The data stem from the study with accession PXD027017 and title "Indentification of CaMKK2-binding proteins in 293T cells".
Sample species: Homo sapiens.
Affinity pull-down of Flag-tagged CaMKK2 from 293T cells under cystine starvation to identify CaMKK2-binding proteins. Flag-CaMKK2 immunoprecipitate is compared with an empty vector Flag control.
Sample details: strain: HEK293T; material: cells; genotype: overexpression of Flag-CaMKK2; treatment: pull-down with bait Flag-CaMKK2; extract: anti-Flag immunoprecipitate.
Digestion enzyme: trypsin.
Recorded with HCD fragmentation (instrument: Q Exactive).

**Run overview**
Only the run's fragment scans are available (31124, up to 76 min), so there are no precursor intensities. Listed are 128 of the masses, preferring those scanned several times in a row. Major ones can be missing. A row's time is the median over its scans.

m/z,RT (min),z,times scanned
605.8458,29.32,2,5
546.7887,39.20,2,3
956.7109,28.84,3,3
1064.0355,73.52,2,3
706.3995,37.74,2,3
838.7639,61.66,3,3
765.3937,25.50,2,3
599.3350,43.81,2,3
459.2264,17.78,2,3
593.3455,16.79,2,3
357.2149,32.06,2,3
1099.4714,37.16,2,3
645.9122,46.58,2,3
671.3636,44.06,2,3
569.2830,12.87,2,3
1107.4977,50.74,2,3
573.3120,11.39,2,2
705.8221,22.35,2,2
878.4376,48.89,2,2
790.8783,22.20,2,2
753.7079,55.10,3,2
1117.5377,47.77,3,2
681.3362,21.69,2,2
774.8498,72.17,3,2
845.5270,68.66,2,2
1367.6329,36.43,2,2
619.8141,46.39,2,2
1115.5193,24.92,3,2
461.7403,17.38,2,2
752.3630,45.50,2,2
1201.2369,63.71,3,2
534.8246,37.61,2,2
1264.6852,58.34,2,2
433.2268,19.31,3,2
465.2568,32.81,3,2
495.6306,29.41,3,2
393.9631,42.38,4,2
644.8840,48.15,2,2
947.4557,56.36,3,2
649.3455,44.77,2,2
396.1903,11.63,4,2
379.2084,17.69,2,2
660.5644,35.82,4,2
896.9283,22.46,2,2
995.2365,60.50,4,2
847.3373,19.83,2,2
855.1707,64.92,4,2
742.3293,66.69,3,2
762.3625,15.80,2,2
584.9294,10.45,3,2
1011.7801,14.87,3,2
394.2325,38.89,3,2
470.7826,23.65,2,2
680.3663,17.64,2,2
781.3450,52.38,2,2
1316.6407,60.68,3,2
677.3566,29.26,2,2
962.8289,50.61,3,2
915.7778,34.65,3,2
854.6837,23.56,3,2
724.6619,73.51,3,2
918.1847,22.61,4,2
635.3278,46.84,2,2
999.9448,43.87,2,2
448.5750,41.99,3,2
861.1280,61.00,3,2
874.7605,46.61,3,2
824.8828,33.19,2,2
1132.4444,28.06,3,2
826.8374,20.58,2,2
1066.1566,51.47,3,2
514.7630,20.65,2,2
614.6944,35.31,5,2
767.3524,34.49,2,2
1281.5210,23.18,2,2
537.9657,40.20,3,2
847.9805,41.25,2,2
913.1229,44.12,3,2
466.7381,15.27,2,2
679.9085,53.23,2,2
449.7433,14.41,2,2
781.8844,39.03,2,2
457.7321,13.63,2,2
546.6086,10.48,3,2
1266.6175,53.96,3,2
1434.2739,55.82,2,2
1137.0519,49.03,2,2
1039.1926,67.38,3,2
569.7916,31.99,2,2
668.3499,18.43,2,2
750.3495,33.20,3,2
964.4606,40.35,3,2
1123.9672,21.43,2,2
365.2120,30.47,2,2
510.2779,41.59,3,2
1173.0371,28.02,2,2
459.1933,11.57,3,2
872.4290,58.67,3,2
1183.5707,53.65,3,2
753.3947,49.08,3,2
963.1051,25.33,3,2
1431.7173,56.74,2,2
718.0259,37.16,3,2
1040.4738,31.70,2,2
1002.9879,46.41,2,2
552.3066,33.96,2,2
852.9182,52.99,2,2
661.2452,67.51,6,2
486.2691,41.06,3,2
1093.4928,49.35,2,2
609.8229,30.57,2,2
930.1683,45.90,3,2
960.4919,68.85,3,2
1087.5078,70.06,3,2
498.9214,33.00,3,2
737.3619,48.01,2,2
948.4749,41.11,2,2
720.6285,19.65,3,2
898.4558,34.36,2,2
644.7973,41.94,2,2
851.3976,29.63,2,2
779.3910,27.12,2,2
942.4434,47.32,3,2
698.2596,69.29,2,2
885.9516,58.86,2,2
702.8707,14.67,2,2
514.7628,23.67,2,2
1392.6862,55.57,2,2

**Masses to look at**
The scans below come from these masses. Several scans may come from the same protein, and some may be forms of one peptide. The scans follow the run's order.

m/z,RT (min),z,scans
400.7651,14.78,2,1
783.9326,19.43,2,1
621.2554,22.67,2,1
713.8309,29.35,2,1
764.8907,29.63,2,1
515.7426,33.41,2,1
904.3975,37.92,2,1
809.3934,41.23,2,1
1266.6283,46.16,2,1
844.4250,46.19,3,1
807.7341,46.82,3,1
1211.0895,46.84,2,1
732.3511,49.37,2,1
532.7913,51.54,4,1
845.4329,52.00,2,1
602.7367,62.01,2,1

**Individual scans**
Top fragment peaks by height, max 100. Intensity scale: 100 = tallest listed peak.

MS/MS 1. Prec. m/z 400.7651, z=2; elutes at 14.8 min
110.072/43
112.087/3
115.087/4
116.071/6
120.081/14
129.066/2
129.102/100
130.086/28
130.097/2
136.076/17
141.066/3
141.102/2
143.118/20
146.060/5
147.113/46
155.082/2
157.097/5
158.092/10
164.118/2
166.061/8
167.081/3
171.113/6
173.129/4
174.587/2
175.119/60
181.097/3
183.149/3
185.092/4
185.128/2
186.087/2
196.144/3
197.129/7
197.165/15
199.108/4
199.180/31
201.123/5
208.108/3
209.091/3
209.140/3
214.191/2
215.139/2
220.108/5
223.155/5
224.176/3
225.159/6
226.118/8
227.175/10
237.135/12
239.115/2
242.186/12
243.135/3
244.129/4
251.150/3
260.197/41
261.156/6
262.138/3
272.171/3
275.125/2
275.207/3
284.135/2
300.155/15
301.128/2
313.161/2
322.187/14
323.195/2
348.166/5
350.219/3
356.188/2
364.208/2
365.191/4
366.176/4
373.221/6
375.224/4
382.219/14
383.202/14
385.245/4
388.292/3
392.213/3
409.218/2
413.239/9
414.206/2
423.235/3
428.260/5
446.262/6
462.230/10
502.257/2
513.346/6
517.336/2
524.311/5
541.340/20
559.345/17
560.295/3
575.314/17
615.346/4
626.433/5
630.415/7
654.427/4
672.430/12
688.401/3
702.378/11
Identified fragments: 129.102 (y1-H2O) | 147.113 (y1) | 260.197 (y2) | 130.086 (y1-NH3) | 559.345 (y5) | 300.155 (internal IAD) | 242.186 (b2) | 672.430 (y6) | 413.239 (internal IIAD) | 446.262 (y4) | 225.159 (b2-NH3) | 524.311 (b5-NH3) | 375.224 (y3) | 224.176 (b2-H2O) | 214.191 (a2)
Best hit: KIIADIK, probability 98%

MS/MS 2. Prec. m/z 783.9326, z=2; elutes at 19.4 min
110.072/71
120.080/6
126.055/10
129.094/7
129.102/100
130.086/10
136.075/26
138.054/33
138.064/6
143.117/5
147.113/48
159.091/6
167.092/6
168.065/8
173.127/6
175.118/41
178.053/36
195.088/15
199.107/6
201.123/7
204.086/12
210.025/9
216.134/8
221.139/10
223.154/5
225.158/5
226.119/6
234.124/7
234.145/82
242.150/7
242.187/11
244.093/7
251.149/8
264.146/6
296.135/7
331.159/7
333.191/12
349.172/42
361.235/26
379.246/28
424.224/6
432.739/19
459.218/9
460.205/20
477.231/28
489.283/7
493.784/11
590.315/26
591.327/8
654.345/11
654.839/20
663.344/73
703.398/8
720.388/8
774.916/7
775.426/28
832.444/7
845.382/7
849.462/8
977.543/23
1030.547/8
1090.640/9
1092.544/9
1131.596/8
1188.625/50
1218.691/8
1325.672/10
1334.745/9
Identified fragments: 129.102 (y1-H2O) | 234.145 (y2) | 663.344 (y12²⁺) | 110.072 (imm H) | 1188.625 (y11) | 147.113 (y1) | 349.172 (y3) | 775.426 (parent-NH3²⁺) | 477.231 (y4) | 379.246 (b3) | 590.315 (y5) | 361.235 (b3-H2O) | 977.543 (b9) | 460.205 (y4-NH3) | 432.739 (b8²⁺) | 195.088 (internal HG) | 242.187 (b2) | 654.345 (y12-H2O²⁺) | 1325.672 (y12) | 130.086 (y1-NH3) | 459.218 (y4-H2O) | 1090.640 (b10) | 216.134 (y2-H2O) | 1218.691 (b11) | 1131.596 (y10) | 251.149 (internal LH) | 591.327 (b6-NH3) | 703.398 (y6) | 1030.547 (y9) | 489.283 (b9²⁺) | 331.159 (y3-H2O) | 244.093 (internal QD) | 296.135 (internal HGT) | 242.150 (internal QL) | 424.224 (b8-NH3²⁺) | 167.092 (internal HG-CO) | 223.154 (internal LH-CO) | 225.158 (b2-NH3)
Best hit: KLHGTAQQLLQDSK, probability 99%

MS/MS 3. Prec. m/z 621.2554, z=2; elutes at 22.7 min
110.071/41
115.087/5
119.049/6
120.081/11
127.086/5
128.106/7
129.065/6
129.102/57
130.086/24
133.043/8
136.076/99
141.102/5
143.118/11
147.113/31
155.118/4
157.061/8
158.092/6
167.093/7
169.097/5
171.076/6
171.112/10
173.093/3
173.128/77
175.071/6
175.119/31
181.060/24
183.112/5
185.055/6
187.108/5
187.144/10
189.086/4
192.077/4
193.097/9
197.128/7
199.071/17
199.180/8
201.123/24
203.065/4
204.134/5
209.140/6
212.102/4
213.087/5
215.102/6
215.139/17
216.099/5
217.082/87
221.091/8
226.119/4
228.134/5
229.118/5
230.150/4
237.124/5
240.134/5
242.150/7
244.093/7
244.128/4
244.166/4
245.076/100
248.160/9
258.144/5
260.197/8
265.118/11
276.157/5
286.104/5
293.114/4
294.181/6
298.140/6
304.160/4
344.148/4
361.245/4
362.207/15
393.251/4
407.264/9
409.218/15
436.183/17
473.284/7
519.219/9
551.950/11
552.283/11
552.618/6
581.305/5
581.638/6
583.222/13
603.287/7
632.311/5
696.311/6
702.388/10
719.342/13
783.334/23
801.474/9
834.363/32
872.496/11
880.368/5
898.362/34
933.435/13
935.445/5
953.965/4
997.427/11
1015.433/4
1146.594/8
Identified fragments: 245.076 (b2) | 217.082 (a2) | 129.102 (y1-H2O) | 898.362 (y7) | 834.363 (y7-CH4SO) | 147.113 (y1) | 130.086 (y1-NH3) | 783.334 (y6) | 436.183 (y3) | 583.222 (y4) | 933.435 (y8-CH4SO) | 719.342 (y6-CH4SO) | 997.427 (y8) | 519.219 (y4-CH4SO) | 133.043 (imm C(cam)) | 696.311 (y5) | 276.157 (y2) | 880.368 (y7-H2O) | 258.144 (y2-H2O) | 632.311 (y5-CH4SO) | 344.148 (b3)
Best hit: DEVDSLM(ox)C(cam)EK, probability 99%

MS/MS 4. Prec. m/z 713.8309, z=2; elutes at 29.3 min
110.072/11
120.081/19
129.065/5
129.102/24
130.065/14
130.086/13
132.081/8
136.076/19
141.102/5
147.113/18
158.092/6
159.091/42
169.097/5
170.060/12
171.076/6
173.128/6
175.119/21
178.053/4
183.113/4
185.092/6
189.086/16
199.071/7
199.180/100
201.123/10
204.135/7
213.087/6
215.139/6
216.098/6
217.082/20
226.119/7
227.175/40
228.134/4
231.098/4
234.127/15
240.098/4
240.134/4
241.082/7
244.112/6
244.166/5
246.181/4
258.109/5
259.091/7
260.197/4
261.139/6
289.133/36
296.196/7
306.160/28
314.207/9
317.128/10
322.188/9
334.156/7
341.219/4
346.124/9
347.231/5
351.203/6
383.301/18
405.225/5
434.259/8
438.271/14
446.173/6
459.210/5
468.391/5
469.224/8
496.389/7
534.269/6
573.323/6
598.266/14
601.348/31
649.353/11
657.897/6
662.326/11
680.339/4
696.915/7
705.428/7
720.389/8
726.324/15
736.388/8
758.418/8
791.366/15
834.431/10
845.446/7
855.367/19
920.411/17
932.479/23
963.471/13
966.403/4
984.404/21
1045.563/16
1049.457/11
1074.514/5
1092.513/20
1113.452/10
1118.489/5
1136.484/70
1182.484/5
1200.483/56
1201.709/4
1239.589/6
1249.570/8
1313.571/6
Identified fragments: 199.180 (a2) | 1136.484 (y9-CH4SO) | 1200.483 (y9) | 227.175 (b2) | 984.404 (y7) | 175.119 (y1) | 855.367 (y6) | 120.081 (imm F) | 920.411 (y7-CH4SO) | 791.366 (y6-CH4SO) | 726.324 (y5) | 598.266 (y4) | 1049.457 (y8-CH4SO) | 662.326 (y5-CH4SO) | 1113.452 (y8) | 314.207 (b3) | 346.124 (internal SEE) | 322.188 (y2) | 469.224 (y3) | 1249.570 (y10-CH4SO) | 296.196 (b3-H2O) | 158.092 (y1-NH3) | 1313.571 (y10) | 534.269 (y4-CH4SO) | 405.225 (y3-CH4SO) | 1182.484 (y9-H2O) | 459.210 (internal LSEE) | 966.403 (y7-H2O)
Best hit: ILSEEEQEM(ox)FR, probability 99%
Likely interfering peptide: WFEENASQSTVK (2+), giving 147.113 (y1) | 246.181 (y2) | 334.156 (b2) | 347.231 (y3) | 434.259 (y4) | 649.353 (y6) | 720.389 (y7) | 834.431 (y8) | 963.471 (y9) | 1092.513 (y10) | 1239.589 (y11)

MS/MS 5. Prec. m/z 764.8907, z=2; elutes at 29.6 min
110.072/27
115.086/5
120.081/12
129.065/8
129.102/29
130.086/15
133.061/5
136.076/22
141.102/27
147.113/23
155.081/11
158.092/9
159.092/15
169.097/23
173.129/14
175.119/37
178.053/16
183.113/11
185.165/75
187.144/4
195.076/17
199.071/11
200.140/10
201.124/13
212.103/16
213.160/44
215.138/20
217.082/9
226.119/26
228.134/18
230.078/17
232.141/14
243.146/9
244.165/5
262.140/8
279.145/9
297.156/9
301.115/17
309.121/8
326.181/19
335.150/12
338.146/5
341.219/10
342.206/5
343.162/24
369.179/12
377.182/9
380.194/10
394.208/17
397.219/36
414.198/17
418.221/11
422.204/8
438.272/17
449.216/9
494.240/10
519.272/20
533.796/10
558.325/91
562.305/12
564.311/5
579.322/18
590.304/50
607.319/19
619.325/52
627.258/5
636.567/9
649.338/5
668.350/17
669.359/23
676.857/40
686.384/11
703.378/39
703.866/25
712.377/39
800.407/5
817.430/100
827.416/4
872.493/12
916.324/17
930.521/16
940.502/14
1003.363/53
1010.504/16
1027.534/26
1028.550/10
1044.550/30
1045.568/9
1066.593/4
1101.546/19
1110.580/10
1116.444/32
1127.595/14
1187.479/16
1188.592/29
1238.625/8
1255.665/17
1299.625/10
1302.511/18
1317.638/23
Identified fragments: 817.430 (y7) | 590.304 (y5) | 703.378 (y6) | 175.119 (y1) | 1044.550 (y9) | 141.102 (a2) | 1027.534 (y9-NH3) | 169.097 (b2) | 519.272 (y4) | 1010.504 (b9) | 930.521 (y8) | 159.092 (imm W) | 232.141 (y2) | 418.221 (y3) | 341.219 (internal INI) | 158.092 (y1-NH3) | 297.156 (b3) | 279.145 (b3-H2O) | 800.407 (y7-NH3)
Best hit: APQM(cam)NINIATWGR, probability 70%

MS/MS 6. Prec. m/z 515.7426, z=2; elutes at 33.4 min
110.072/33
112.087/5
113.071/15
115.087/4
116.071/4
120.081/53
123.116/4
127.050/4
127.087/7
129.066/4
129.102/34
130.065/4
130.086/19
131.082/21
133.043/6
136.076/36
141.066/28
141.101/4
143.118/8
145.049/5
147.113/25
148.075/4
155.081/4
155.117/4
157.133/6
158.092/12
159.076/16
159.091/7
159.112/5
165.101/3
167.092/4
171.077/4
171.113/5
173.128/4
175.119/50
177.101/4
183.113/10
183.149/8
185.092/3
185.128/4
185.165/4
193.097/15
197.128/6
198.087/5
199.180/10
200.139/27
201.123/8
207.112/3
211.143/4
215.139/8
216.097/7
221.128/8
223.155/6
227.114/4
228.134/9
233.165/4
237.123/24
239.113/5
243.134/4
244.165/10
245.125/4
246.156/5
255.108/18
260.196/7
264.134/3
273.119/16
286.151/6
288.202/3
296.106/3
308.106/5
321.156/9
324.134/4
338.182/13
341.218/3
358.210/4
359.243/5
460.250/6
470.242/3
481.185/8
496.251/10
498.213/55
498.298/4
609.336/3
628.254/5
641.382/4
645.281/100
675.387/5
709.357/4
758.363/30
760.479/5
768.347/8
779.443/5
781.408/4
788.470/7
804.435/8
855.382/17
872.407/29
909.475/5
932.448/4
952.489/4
Identified fragments: 645.281 (y4) | 498.213 (y3) | 120.081 (imm F) | 175.119 (y1) | 136.076 (imm Y) | 758.363 (y5) | 872.407 (y6) | 141.066 (b2-H2O) | 200.139 (internal NL-CO) | 131.082 (a2) | 255.108 (b3-H2O) | 855.382 (y6-NH3) | 159.076 (b2) | 273.119 (b3) | 338.182 (y2) | 158.092 (y1-NH3) | 321.156 (y2-NH3) | 228.134 (internal NL) | 481.185 (y3-NH3) | 216.097 (internal TN) | 133.043 (imm C(cam)) | 198.087 (internal TN-H2O) | 628.254 (y4-NH3) | 308.106 (internal FC(cam)) | 112.087 (imm R-NH3) | 245.125 (a3)
Best hit: GTNLFC(cam)YR, probability 99%

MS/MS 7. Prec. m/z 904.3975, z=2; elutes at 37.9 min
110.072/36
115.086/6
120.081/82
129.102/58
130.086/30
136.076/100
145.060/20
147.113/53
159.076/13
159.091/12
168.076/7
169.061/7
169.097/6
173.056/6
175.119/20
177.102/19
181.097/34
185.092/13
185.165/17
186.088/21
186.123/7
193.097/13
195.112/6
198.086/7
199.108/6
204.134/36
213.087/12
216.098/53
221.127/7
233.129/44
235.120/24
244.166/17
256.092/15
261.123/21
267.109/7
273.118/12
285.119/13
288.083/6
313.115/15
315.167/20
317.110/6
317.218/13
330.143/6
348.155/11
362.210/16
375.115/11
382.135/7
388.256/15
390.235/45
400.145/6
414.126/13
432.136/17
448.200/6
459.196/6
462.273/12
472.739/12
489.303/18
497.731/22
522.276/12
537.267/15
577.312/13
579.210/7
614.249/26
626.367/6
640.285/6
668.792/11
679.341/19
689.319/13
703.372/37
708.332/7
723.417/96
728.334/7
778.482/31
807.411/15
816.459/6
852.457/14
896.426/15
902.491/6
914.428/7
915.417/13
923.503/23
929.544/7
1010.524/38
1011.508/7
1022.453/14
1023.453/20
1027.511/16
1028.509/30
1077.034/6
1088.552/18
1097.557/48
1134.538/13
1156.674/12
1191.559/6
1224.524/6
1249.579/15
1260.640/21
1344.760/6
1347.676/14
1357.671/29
Identified fragments: nothing assigned
Best hit: none found
Several fragments fit a peptide of similar m/z: KGNAIDEADIPPPVAIGK (2+), giving 147.113 (y1) | 186.123 (b2) | 204.134 (y2) | 317.218 (y3) | 388.256 (y4) | 778.482 (y8) | 914.428 (b9) | 1027.511 (b10)

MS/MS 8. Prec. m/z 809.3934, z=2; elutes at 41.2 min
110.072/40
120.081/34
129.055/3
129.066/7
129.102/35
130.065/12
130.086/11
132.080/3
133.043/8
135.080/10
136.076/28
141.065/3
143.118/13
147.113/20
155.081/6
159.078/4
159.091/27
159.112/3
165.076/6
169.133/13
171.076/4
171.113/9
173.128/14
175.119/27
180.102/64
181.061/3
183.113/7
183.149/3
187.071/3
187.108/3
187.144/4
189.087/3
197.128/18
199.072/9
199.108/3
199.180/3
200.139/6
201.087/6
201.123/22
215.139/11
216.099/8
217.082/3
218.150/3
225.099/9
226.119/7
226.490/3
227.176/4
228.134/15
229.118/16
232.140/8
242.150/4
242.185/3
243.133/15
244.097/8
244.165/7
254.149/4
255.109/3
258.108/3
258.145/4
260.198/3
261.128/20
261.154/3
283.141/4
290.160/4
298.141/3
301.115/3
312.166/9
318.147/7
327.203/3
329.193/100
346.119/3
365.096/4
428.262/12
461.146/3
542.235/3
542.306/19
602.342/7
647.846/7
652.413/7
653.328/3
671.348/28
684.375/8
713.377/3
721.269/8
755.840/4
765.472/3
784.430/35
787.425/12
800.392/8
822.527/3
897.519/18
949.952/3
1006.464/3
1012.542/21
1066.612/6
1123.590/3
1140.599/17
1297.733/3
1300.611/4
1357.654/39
Identified fragments: 329.193 (y3) | 1357.654 (y12) | 784.430 (y7) | 671.348 (y6) | 175.119 (y1) | 1012.542 (y9) | 261.128 (b2) | 542.306 (y5) | 197.128 (b2-CH4SO) | 897.519 (y8) | 1140.599 (y10) | 428.262 (y4) | 312.166 (y3-NH3) | 232.140 (y2) | 133.043 (imm C(cam)) | 721.269 (b6) | 800.392 (parent-H2O²⁺) | 318.147 (b3) | 365.096 (internal M(ox)GC(cam)) | 254.149 (b3-CH4SO) | 1123.590 (y10-NH3) | 653.328 (y6-H2O) | 461.146 (internal GC(cam)QD) | 346.119 (internal GC(cam)Q)
Best hit: LM(ox)GC(cam)QDILENVPGR, probability 99%

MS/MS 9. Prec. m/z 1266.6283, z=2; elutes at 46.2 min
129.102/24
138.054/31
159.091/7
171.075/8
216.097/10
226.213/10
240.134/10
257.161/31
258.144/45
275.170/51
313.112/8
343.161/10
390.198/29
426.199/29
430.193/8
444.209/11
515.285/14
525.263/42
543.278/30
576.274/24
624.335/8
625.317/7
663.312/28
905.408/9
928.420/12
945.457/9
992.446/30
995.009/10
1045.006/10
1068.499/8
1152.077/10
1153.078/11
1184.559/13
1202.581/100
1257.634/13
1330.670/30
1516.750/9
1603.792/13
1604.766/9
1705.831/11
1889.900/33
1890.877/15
Identified fragments: 1202.581 (y10) | 275.170 (y2) | 258.144 (y2-NH3) | 525.263 (b5-H2O) | 1889.900 (y16) | 257.161 (y2-H2O) | 992.446 (y8) | 1330.670 (y11) | 543.278 (b5) | 426.199 (b4-H2O) | 390.198 (y3) | 663.312 (y5) | 576.274 (y4) | 129.102 (y1-H2O) | 515.285 (a5) | 1257.634 (parent-NH3²⁺) | 1184.559 (b11-NH3) | 1603.792 (y13) | 444.209 (b4) | 995.009 (y17²⁺) | 343.161 (b3) | 216.097 (internal NT) | 1152.077 (y20²⁺) | 945.457 (y16²⁺) | 1516.750 (y12) | 905.408 (y7) | 624.335 (b6-H2O) | 430.193 (internal DNTV) | 625.317 (b6-NH3) | 159.091 (imm W)
Best hit: LDNTVVGQTSWKPISNQSWDQK selected as M+1, probability 90%

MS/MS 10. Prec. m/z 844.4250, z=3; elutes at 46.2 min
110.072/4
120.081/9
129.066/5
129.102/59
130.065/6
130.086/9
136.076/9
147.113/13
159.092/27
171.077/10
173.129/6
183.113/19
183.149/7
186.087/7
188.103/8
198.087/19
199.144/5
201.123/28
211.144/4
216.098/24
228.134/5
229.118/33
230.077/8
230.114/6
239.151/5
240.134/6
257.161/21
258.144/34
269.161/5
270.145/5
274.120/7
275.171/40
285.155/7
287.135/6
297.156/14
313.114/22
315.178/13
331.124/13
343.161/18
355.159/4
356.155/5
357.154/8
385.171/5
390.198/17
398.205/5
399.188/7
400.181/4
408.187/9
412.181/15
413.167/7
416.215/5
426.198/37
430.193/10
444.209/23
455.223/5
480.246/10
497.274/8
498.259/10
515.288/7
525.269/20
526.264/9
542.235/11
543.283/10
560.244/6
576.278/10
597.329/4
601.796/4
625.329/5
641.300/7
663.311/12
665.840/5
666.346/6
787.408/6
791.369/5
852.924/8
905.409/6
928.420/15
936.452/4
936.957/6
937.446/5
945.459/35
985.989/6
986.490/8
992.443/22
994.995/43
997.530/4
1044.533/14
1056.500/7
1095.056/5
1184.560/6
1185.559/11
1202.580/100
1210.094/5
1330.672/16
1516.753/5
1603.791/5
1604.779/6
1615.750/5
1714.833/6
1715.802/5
Identified fragments: 1202.580 (y10) | 129.102 (y1-H2O) | 994.995 (y17²⁺) | 275.171 (y2) | 426.198 (b4-H2O) | 945.459 (y16²⁺) | 258.144 (y2-NH3) | 229.118 (b2) | 201.123 (a2) | 159.092 (imm W) | 216.098 (internal NT) | 444.209 (b4) | 313.114 (internal DNT-H2O) | 992.443 (y8) | 257.161 (y2-H2O) | 525.269 (b5-H2O) | 198.087 (internal NT-H2O) | 343.161 (b3) | 390.198 (y3) | 1330.672 (y11) | 1044.533 (y18²⁺) | 331.124 (internal DNT) | 147.113 (y1) | 663.311 (y5) | 1185.559 (y10-NH3) | 430.193 (internal DNTV) | 576.278 (y4) | 130.086 (y1-NH3) | 188.103 (internal NT-CO) | 986.490 (y17-NH3²⁺) | 230.077 (internal DN) | 852.924 (y14²⁺) | 183.149 (internal PI-CO) | 186.087 (internal GQ) | 274.120 (internal SW) | 285.155 (internal VGQ) | 905.409 (y7) | 287.135 (internal GQT) | 666.346 (y11²⁺ 13C) | 1184.560 (b11-NH3) | 936.957 (y16-H2O²⁺ 13C) | 985.989 (y17-H2O²⁺) | 230.114 (internal QT) | 791.369 (y6) | 1516.753 (y12) | 665.840 (y11²⁺) | 416.215 (a4) | 199.144 (internal VV) | 1603.791 (y13) | 1095.056 (y19²⁺) | 601.796 (y10²⁺) | 936.452 (y16-H2O²⁺) | 211.144 (internal PI)
Best hit: LDNTVVGQTSWKPISNQSWDQK, probability 99%

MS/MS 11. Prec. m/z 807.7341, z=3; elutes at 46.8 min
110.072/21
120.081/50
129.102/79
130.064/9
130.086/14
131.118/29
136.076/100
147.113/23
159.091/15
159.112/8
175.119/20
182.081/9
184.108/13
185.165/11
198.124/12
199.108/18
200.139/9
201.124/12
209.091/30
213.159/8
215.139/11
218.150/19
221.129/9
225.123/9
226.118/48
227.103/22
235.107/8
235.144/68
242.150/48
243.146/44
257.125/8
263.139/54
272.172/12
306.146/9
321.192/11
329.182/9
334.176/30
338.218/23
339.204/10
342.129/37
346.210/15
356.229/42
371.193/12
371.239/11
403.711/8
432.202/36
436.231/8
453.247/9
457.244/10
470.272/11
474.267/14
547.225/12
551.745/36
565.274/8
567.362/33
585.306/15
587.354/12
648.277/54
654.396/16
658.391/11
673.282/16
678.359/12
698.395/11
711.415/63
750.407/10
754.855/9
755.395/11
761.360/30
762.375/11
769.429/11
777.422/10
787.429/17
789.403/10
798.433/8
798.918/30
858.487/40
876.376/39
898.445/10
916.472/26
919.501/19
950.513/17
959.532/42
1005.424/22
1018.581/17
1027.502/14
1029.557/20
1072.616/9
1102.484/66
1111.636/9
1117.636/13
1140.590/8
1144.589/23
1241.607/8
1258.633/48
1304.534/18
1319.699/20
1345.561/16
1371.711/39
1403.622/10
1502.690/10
Identified fragments: 1102.484 (y9) | 648.277 (y5) | 242.150 (b2) | 342.129 (internal DPE) | 551.745 (y9²⁺) | 432.202 (y3) | 761.360 (y6) | 1005.424 (y8) | 110.072 (imm H) | 175.119 (y1) | 1319.699 (b12) | 919.501 (b8) | 1304.534 (y11) | 1117.636 (b10) | 371.193 (b3) | 547.225 (y4) | 272.172 (y2) | 1502.690 (y13) | 1403.622 (y12) | 225.123 (b2-NH3) | 403.711 (b7²⁺) | 436.231 (internal LNAH)
Best hit: LQELNAHIVVSDPEDITDC(cam)PR, probability 90%
Likely interfering peptide: NKLNDLEEALQQAK (2+), giving 147.113 (y1) | 218.150 (y2) | 243.146 (b2) | 346.210 (y3) | 356.229 (b3) | 470.272 (b4) | 474.267 (y4) | 587.354 (y5) | 658.391 (y6) | 787.429 (y7) | 916.472 (y8) | 1027.502 (b9) | 1029.557 (y9) | 1140.590 (b10) | 1144.589 (y10) | 1258.633 (y11) | 1371.711 (y12)

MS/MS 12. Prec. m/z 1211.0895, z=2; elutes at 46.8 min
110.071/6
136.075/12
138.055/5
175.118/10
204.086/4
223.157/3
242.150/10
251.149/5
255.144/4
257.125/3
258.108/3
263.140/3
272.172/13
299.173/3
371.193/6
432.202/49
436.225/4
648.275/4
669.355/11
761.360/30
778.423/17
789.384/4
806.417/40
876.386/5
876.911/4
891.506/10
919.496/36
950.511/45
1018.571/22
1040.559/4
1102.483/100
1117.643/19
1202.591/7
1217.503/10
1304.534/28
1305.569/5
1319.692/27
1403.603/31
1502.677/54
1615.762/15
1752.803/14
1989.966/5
Same neutral mass as scan 11, at another charge and at about the same time. Recurring here: that scan's y2, y3, y5, y6, y9, y11, y12 and y13.
Identified fragments: 1102.483 (y9) | 1502.677 (y13) | 432.202 (y3) | 806.417 (b7) | 919.496 (b8) | 1403.603 (y12) | 761.360 (y6) | 1304.534 (y11) | 1319.692 (b12) | 1018.571 (b9) | 1117.643 (b10) | 778.423 (a7) | 1615.762 (y14) | 1752.803 (y15) | 272.172 (y2) | 669.355 (b6) | 242.150 (b2) | 891.506 (a8) | 1217.503 (y10) | 175.118 (y1) | 371.193 (b3) | 110.071 (imm H) | 1989.966 (b18) | 876.386 (y7) | 251.149 (internal HI) | 876.911 (y15²⁺) | 648.275 (y5) | 789.384 (b7-NH3) | 255.144 (y2-NH3) | 299.173 (internal LNA) | 258.108 (internal QE) | 223.157 (internal HI-CO)
Best hit: LQELNAHIVVSDPEDITDC(cam)PR, probability 99%

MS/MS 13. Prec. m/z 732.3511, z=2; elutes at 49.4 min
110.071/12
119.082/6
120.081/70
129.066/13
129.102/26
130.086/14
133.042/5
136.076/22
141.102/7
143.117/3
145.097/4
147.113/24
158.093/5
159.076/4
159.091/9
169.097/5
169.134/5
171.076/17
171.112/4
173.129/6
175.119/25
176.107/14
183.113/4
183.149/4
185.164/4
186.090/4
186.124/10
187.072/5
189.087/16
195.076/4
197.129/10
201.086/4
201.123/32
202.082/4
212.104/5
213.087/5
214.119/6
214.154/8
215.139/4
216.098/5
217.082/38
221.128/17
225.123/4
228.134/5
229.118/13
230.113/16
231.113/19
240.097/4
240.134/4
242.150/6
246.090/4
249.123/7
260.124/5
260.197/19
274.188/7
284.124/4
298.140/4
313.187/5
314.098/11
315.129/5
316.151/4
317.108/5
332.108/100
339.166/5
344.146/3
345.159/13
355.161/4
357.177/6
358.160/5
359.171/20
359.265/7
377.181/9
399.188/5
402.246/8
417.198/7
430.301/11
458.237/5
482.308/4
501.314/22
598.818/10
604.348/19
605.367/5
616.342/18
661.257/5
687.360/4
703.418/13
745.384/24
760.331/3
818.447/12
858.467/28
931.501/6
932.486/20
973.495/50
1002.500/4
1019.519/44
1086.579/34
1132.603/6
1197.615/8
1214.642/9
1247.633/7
Identified fragments: 332.108 (b3) | 1019.519 (y9) | 217.082 (b2) | 129.102 (y1-H2O) | 147.113 (y1) | 932.486 (y8) | 604.348 (y5) | 260.197 (y2) | 189.087 (a2) | 130.086 (y1-NH3) | 345.159 (internal VC(pam)A) | 703.418 (y6) | 818.447 (y7) | 430.301 (y4) | 314.098 (b3-H2O) | 1247.633 (y11) | 359.265 (y3) | 1132.603 (y10) | 458.237 (y8-NH3²⁺) | 317.108 (internal SND) | 298.140 (internal DLS-H2O) | 316.151 (internal DLS) | 1002.500 (y9-NH3) | 344.146 (internal DDL)
Best hit: TDDLSNDVC(pam)AVLK, probability 90%

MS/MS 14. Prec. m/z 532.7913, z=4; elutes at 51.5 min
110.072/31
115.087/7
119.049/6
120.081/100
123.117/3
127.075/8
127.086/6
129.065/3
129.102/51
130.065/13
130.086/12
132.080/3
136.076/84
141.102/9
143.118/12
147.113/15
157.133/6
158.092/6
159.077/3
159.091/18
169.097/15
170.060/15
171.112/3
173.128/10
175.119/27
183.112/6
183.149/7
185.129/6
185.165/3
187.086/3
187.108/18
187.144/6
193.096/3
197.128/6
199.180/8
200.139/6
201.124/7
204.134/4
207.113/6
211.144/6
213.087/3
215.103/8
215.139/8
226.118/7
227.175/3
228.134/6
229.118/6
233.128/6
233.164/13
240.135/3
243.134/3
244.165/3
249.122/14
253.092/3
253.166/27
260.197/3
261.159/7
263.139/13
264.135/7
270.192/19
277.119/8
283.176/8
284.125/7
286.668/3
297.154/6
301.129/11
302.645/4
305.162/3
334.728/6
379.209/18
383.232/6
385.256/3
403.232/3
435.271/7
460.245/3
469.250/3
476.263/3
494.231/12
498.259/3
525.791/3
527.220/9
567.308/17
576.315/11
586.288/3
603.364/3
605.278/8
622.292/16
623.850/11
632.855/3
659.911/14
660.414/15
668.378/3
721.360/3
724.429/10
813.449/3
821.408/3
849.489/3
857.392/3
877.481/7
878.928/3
Identified fragments: 120.081 (imm F) | 136.076 (imm Y) | 110.072 (imm H) | 175.119 (y1) | 379.209 (y3) | 567.308 (b10-H2O²⁺) | 622.292 (y5) | 494.231 (y4) | 301.129 (b2) | 576.315 (b10²⁺) | 623.850 (b11-H2O²⁺) | 605.278 (y5-NH3) | 435.271 (internal HLLA) | 158.092 (y1-NH3) | 302.645 (y5-H2O²⁺) | 668.378 (b12²⁺) | 721.360 (y6) | 305.162 (y2-NH3) | 525.791 (b9²⁺) | 469.250 (b8²⁺) | 460.245 (b8-H2O²⁺) | 632.855 (b11²⁺)
Best hit: YHLLAHTTLTLAAVQDGFR selected as M+1, probability 99%

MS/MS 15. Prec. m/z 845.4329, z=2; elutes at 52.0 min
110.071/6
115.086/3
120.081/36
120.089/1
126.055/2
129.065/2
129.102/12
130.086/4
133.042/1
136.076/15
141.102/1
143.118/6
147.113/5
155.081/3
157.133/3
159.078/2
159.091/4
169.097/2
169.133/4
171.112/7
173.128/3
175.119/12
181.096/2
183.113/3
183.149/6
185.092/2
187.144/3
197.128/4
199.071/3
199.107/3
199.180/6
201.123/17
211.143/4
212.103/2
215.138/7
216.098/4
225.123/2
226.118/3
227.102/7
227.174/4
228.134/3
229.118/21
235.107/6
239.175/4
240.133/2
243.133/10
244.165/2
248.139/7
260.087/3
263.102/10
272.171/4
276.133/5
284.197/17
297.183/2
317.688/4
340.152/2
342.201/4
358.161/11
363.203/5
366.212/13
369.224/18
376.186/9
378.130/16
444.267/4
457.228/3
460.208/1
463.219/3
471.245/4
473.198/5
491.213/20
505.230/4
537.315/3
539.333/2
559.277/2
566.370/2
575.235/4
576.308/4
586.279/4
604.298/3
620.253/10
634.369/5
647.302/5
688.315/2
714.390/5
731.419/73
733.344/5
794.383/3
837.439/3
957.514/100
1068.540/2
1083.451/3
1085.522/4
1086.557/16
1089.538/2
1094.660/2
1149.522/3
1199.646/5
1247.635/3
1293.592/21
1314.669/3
Identified fragments: 957.514 (y9) | 731.419 (y7) | 120.081 (imm F) | 229.118 (b2) | 491.213 (b4) | 369.224 (y3) | 201.123 (a2) | 378.130 (internal DFD) | 1086.557 (y10) | 366.212 (y7²⁺) | 175.119 (y1) | 358.161 (internal DLE) | 243.133 (internal LE) | 263.102 (internal DF) | 376.186 (b3) | 227.102 (internal EP) | 215.138 (internal LE-CO) | 235.107 (internal DF-CO) | 634.369 (y6) | 473.198 (b4-H2O) | 1199.646 (y11) | 714.390 (y7-NH3) | 363.203 (internal PPPA) | 733.344 (b6) | 505.230 (internal FDLE) | 272.171 (y2) | 537.315 (y5) | 199.107 (internal EP-CO) | 1314.669 (y12) | 604.298 (b5) | 463.219 (a4) | 169.097 (internal PA) | 1068.540 (y10-H2O) | 225.123 (internal LE-H2O) | 340.152 (internal DLE-H2O) | 141.102 (internal PA-CO)
Best hit: LDFDLEPEPPPAPPR, probability 99%

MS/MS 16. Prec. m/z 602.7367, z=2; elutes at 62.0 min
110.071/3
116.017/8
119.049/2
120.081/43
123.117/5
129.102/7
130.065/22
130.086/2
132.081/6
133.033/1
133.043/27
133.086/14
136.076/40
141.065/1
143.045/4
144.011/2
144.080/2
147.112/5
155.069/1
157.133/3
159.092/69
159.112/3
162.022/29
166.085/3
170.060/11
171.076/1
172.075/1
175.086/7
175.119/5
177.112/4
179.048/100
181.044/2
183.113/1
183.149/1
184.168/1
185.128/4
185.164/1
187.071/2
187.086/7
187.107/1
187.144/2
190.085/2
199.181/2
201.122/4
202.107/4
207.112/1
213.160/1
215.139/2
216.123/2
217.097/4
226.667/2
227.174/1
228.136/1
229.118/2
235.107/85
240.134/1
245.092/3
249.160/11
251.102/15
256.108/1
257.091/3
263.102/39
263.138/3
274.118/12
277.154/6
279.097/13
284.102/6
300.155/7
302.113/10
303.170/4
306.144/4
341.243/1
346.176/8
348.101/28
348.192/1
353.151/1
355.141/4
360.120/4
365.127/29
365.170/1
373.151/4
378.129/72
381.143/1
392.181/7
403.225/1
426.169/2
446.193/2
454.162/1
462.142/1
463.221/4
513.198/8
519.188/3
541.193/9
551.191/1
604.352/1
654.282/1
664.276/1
Identified fragments: 179.048 (y1) | 235.107 (a2) | 378.129 (b3) | 159.092 (imm W) | 120.081 (imm F) | 136.076 (imm Y) | 263.102 (b2) | 365.127 (y2) | 133.043 (imm C(cam)) | 251.102 (internal DY-CO) | 279.097 (internal DY) | 274.118 (internal DW-CO) | 249.160 (internal YI-CO) | 302.113 (internal DW) | 541.193 (b4) | 513.198 (a4) | 392.181 (internal DYI) | 300.155 (internal IAD) | 277.154 (internal YI) | 360.120 (b3-H2O) | 185.128 (internal IA) | 373.151 (internal ADW) | 463.221 (internal DYIA) | 157.133 (internal IA-CO) | 245.092 (b2-H2O) | 187.071 (internal AD) | 426.169 (internal FDY) | 551.191 (y4) | 462.142 (y3-H2O) | 654.282 (b5) | 348.192 (internal YIA) | 664.276 (y5)
Best hit: DFDYIADWC(cam), probability 95%

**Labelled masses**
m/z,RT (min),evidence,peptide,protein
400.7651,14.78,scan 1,KIIADIK,CHMP2A (or a close relative)
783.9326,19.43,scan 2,KLHGTAQQLLQDSK,PKN2
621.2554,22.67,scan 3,DEVDSLM(ox)C(cam)EK,PKN2
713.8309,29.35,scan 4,ILSEEEQEM(ox)FR,PKN2
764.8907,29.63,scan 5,APQM(cam)NINIATWGR (uncertain),"PKN2, if the peptide is right"
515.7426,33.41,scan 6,GTNLFC(cam)YR,RTKN
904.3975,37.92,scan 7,no label,-
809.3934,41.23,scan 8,LM(ox)GC(cam)QDILENVPGR,PKN2
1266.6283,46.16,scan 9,LDNTVVGQTSWKPISNQSWDQK selected as M+1,PKN2
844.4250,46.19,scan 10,LDNTVVGQTSWKPISNQSWDQK,PKN2
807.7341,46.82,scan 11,LQELNAHIVVSDPEDITDC(cam)PR,PKN2
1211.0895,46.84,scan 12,LQELNAHIVVSDPEDITDC(cam)PR,PKN2
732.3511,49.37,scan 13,TDDLSNDVC(pam)AVLK,PKN2
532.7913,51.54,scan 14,YHLLAHTTLTLAAVQDGFR selected as M+1,RTKN
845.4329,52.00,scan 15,LDFDLEPEPPPAPPR,PKN2
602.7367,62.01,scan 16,DFDYIADWC(cam),PKN2

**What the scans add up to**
- Scans 2, 3, 4, 8, 9, 10, 11, 12, 13, 15 and 16: 9 peptides of Serine/threonine-protein kinase N2 (PKN2, Q16513). These scans cover residues 100-120, 171-184, 335-348, 386-420, 566-580, 697-706 and 965-984 of its 984 residues. Scan 5 may belong here too.
- Scans 6 and 14: 2 peptides of Rhotekin (RTKN, Q9BST9). These scans cover residues 256-274 and 336-343 of its 563 residues.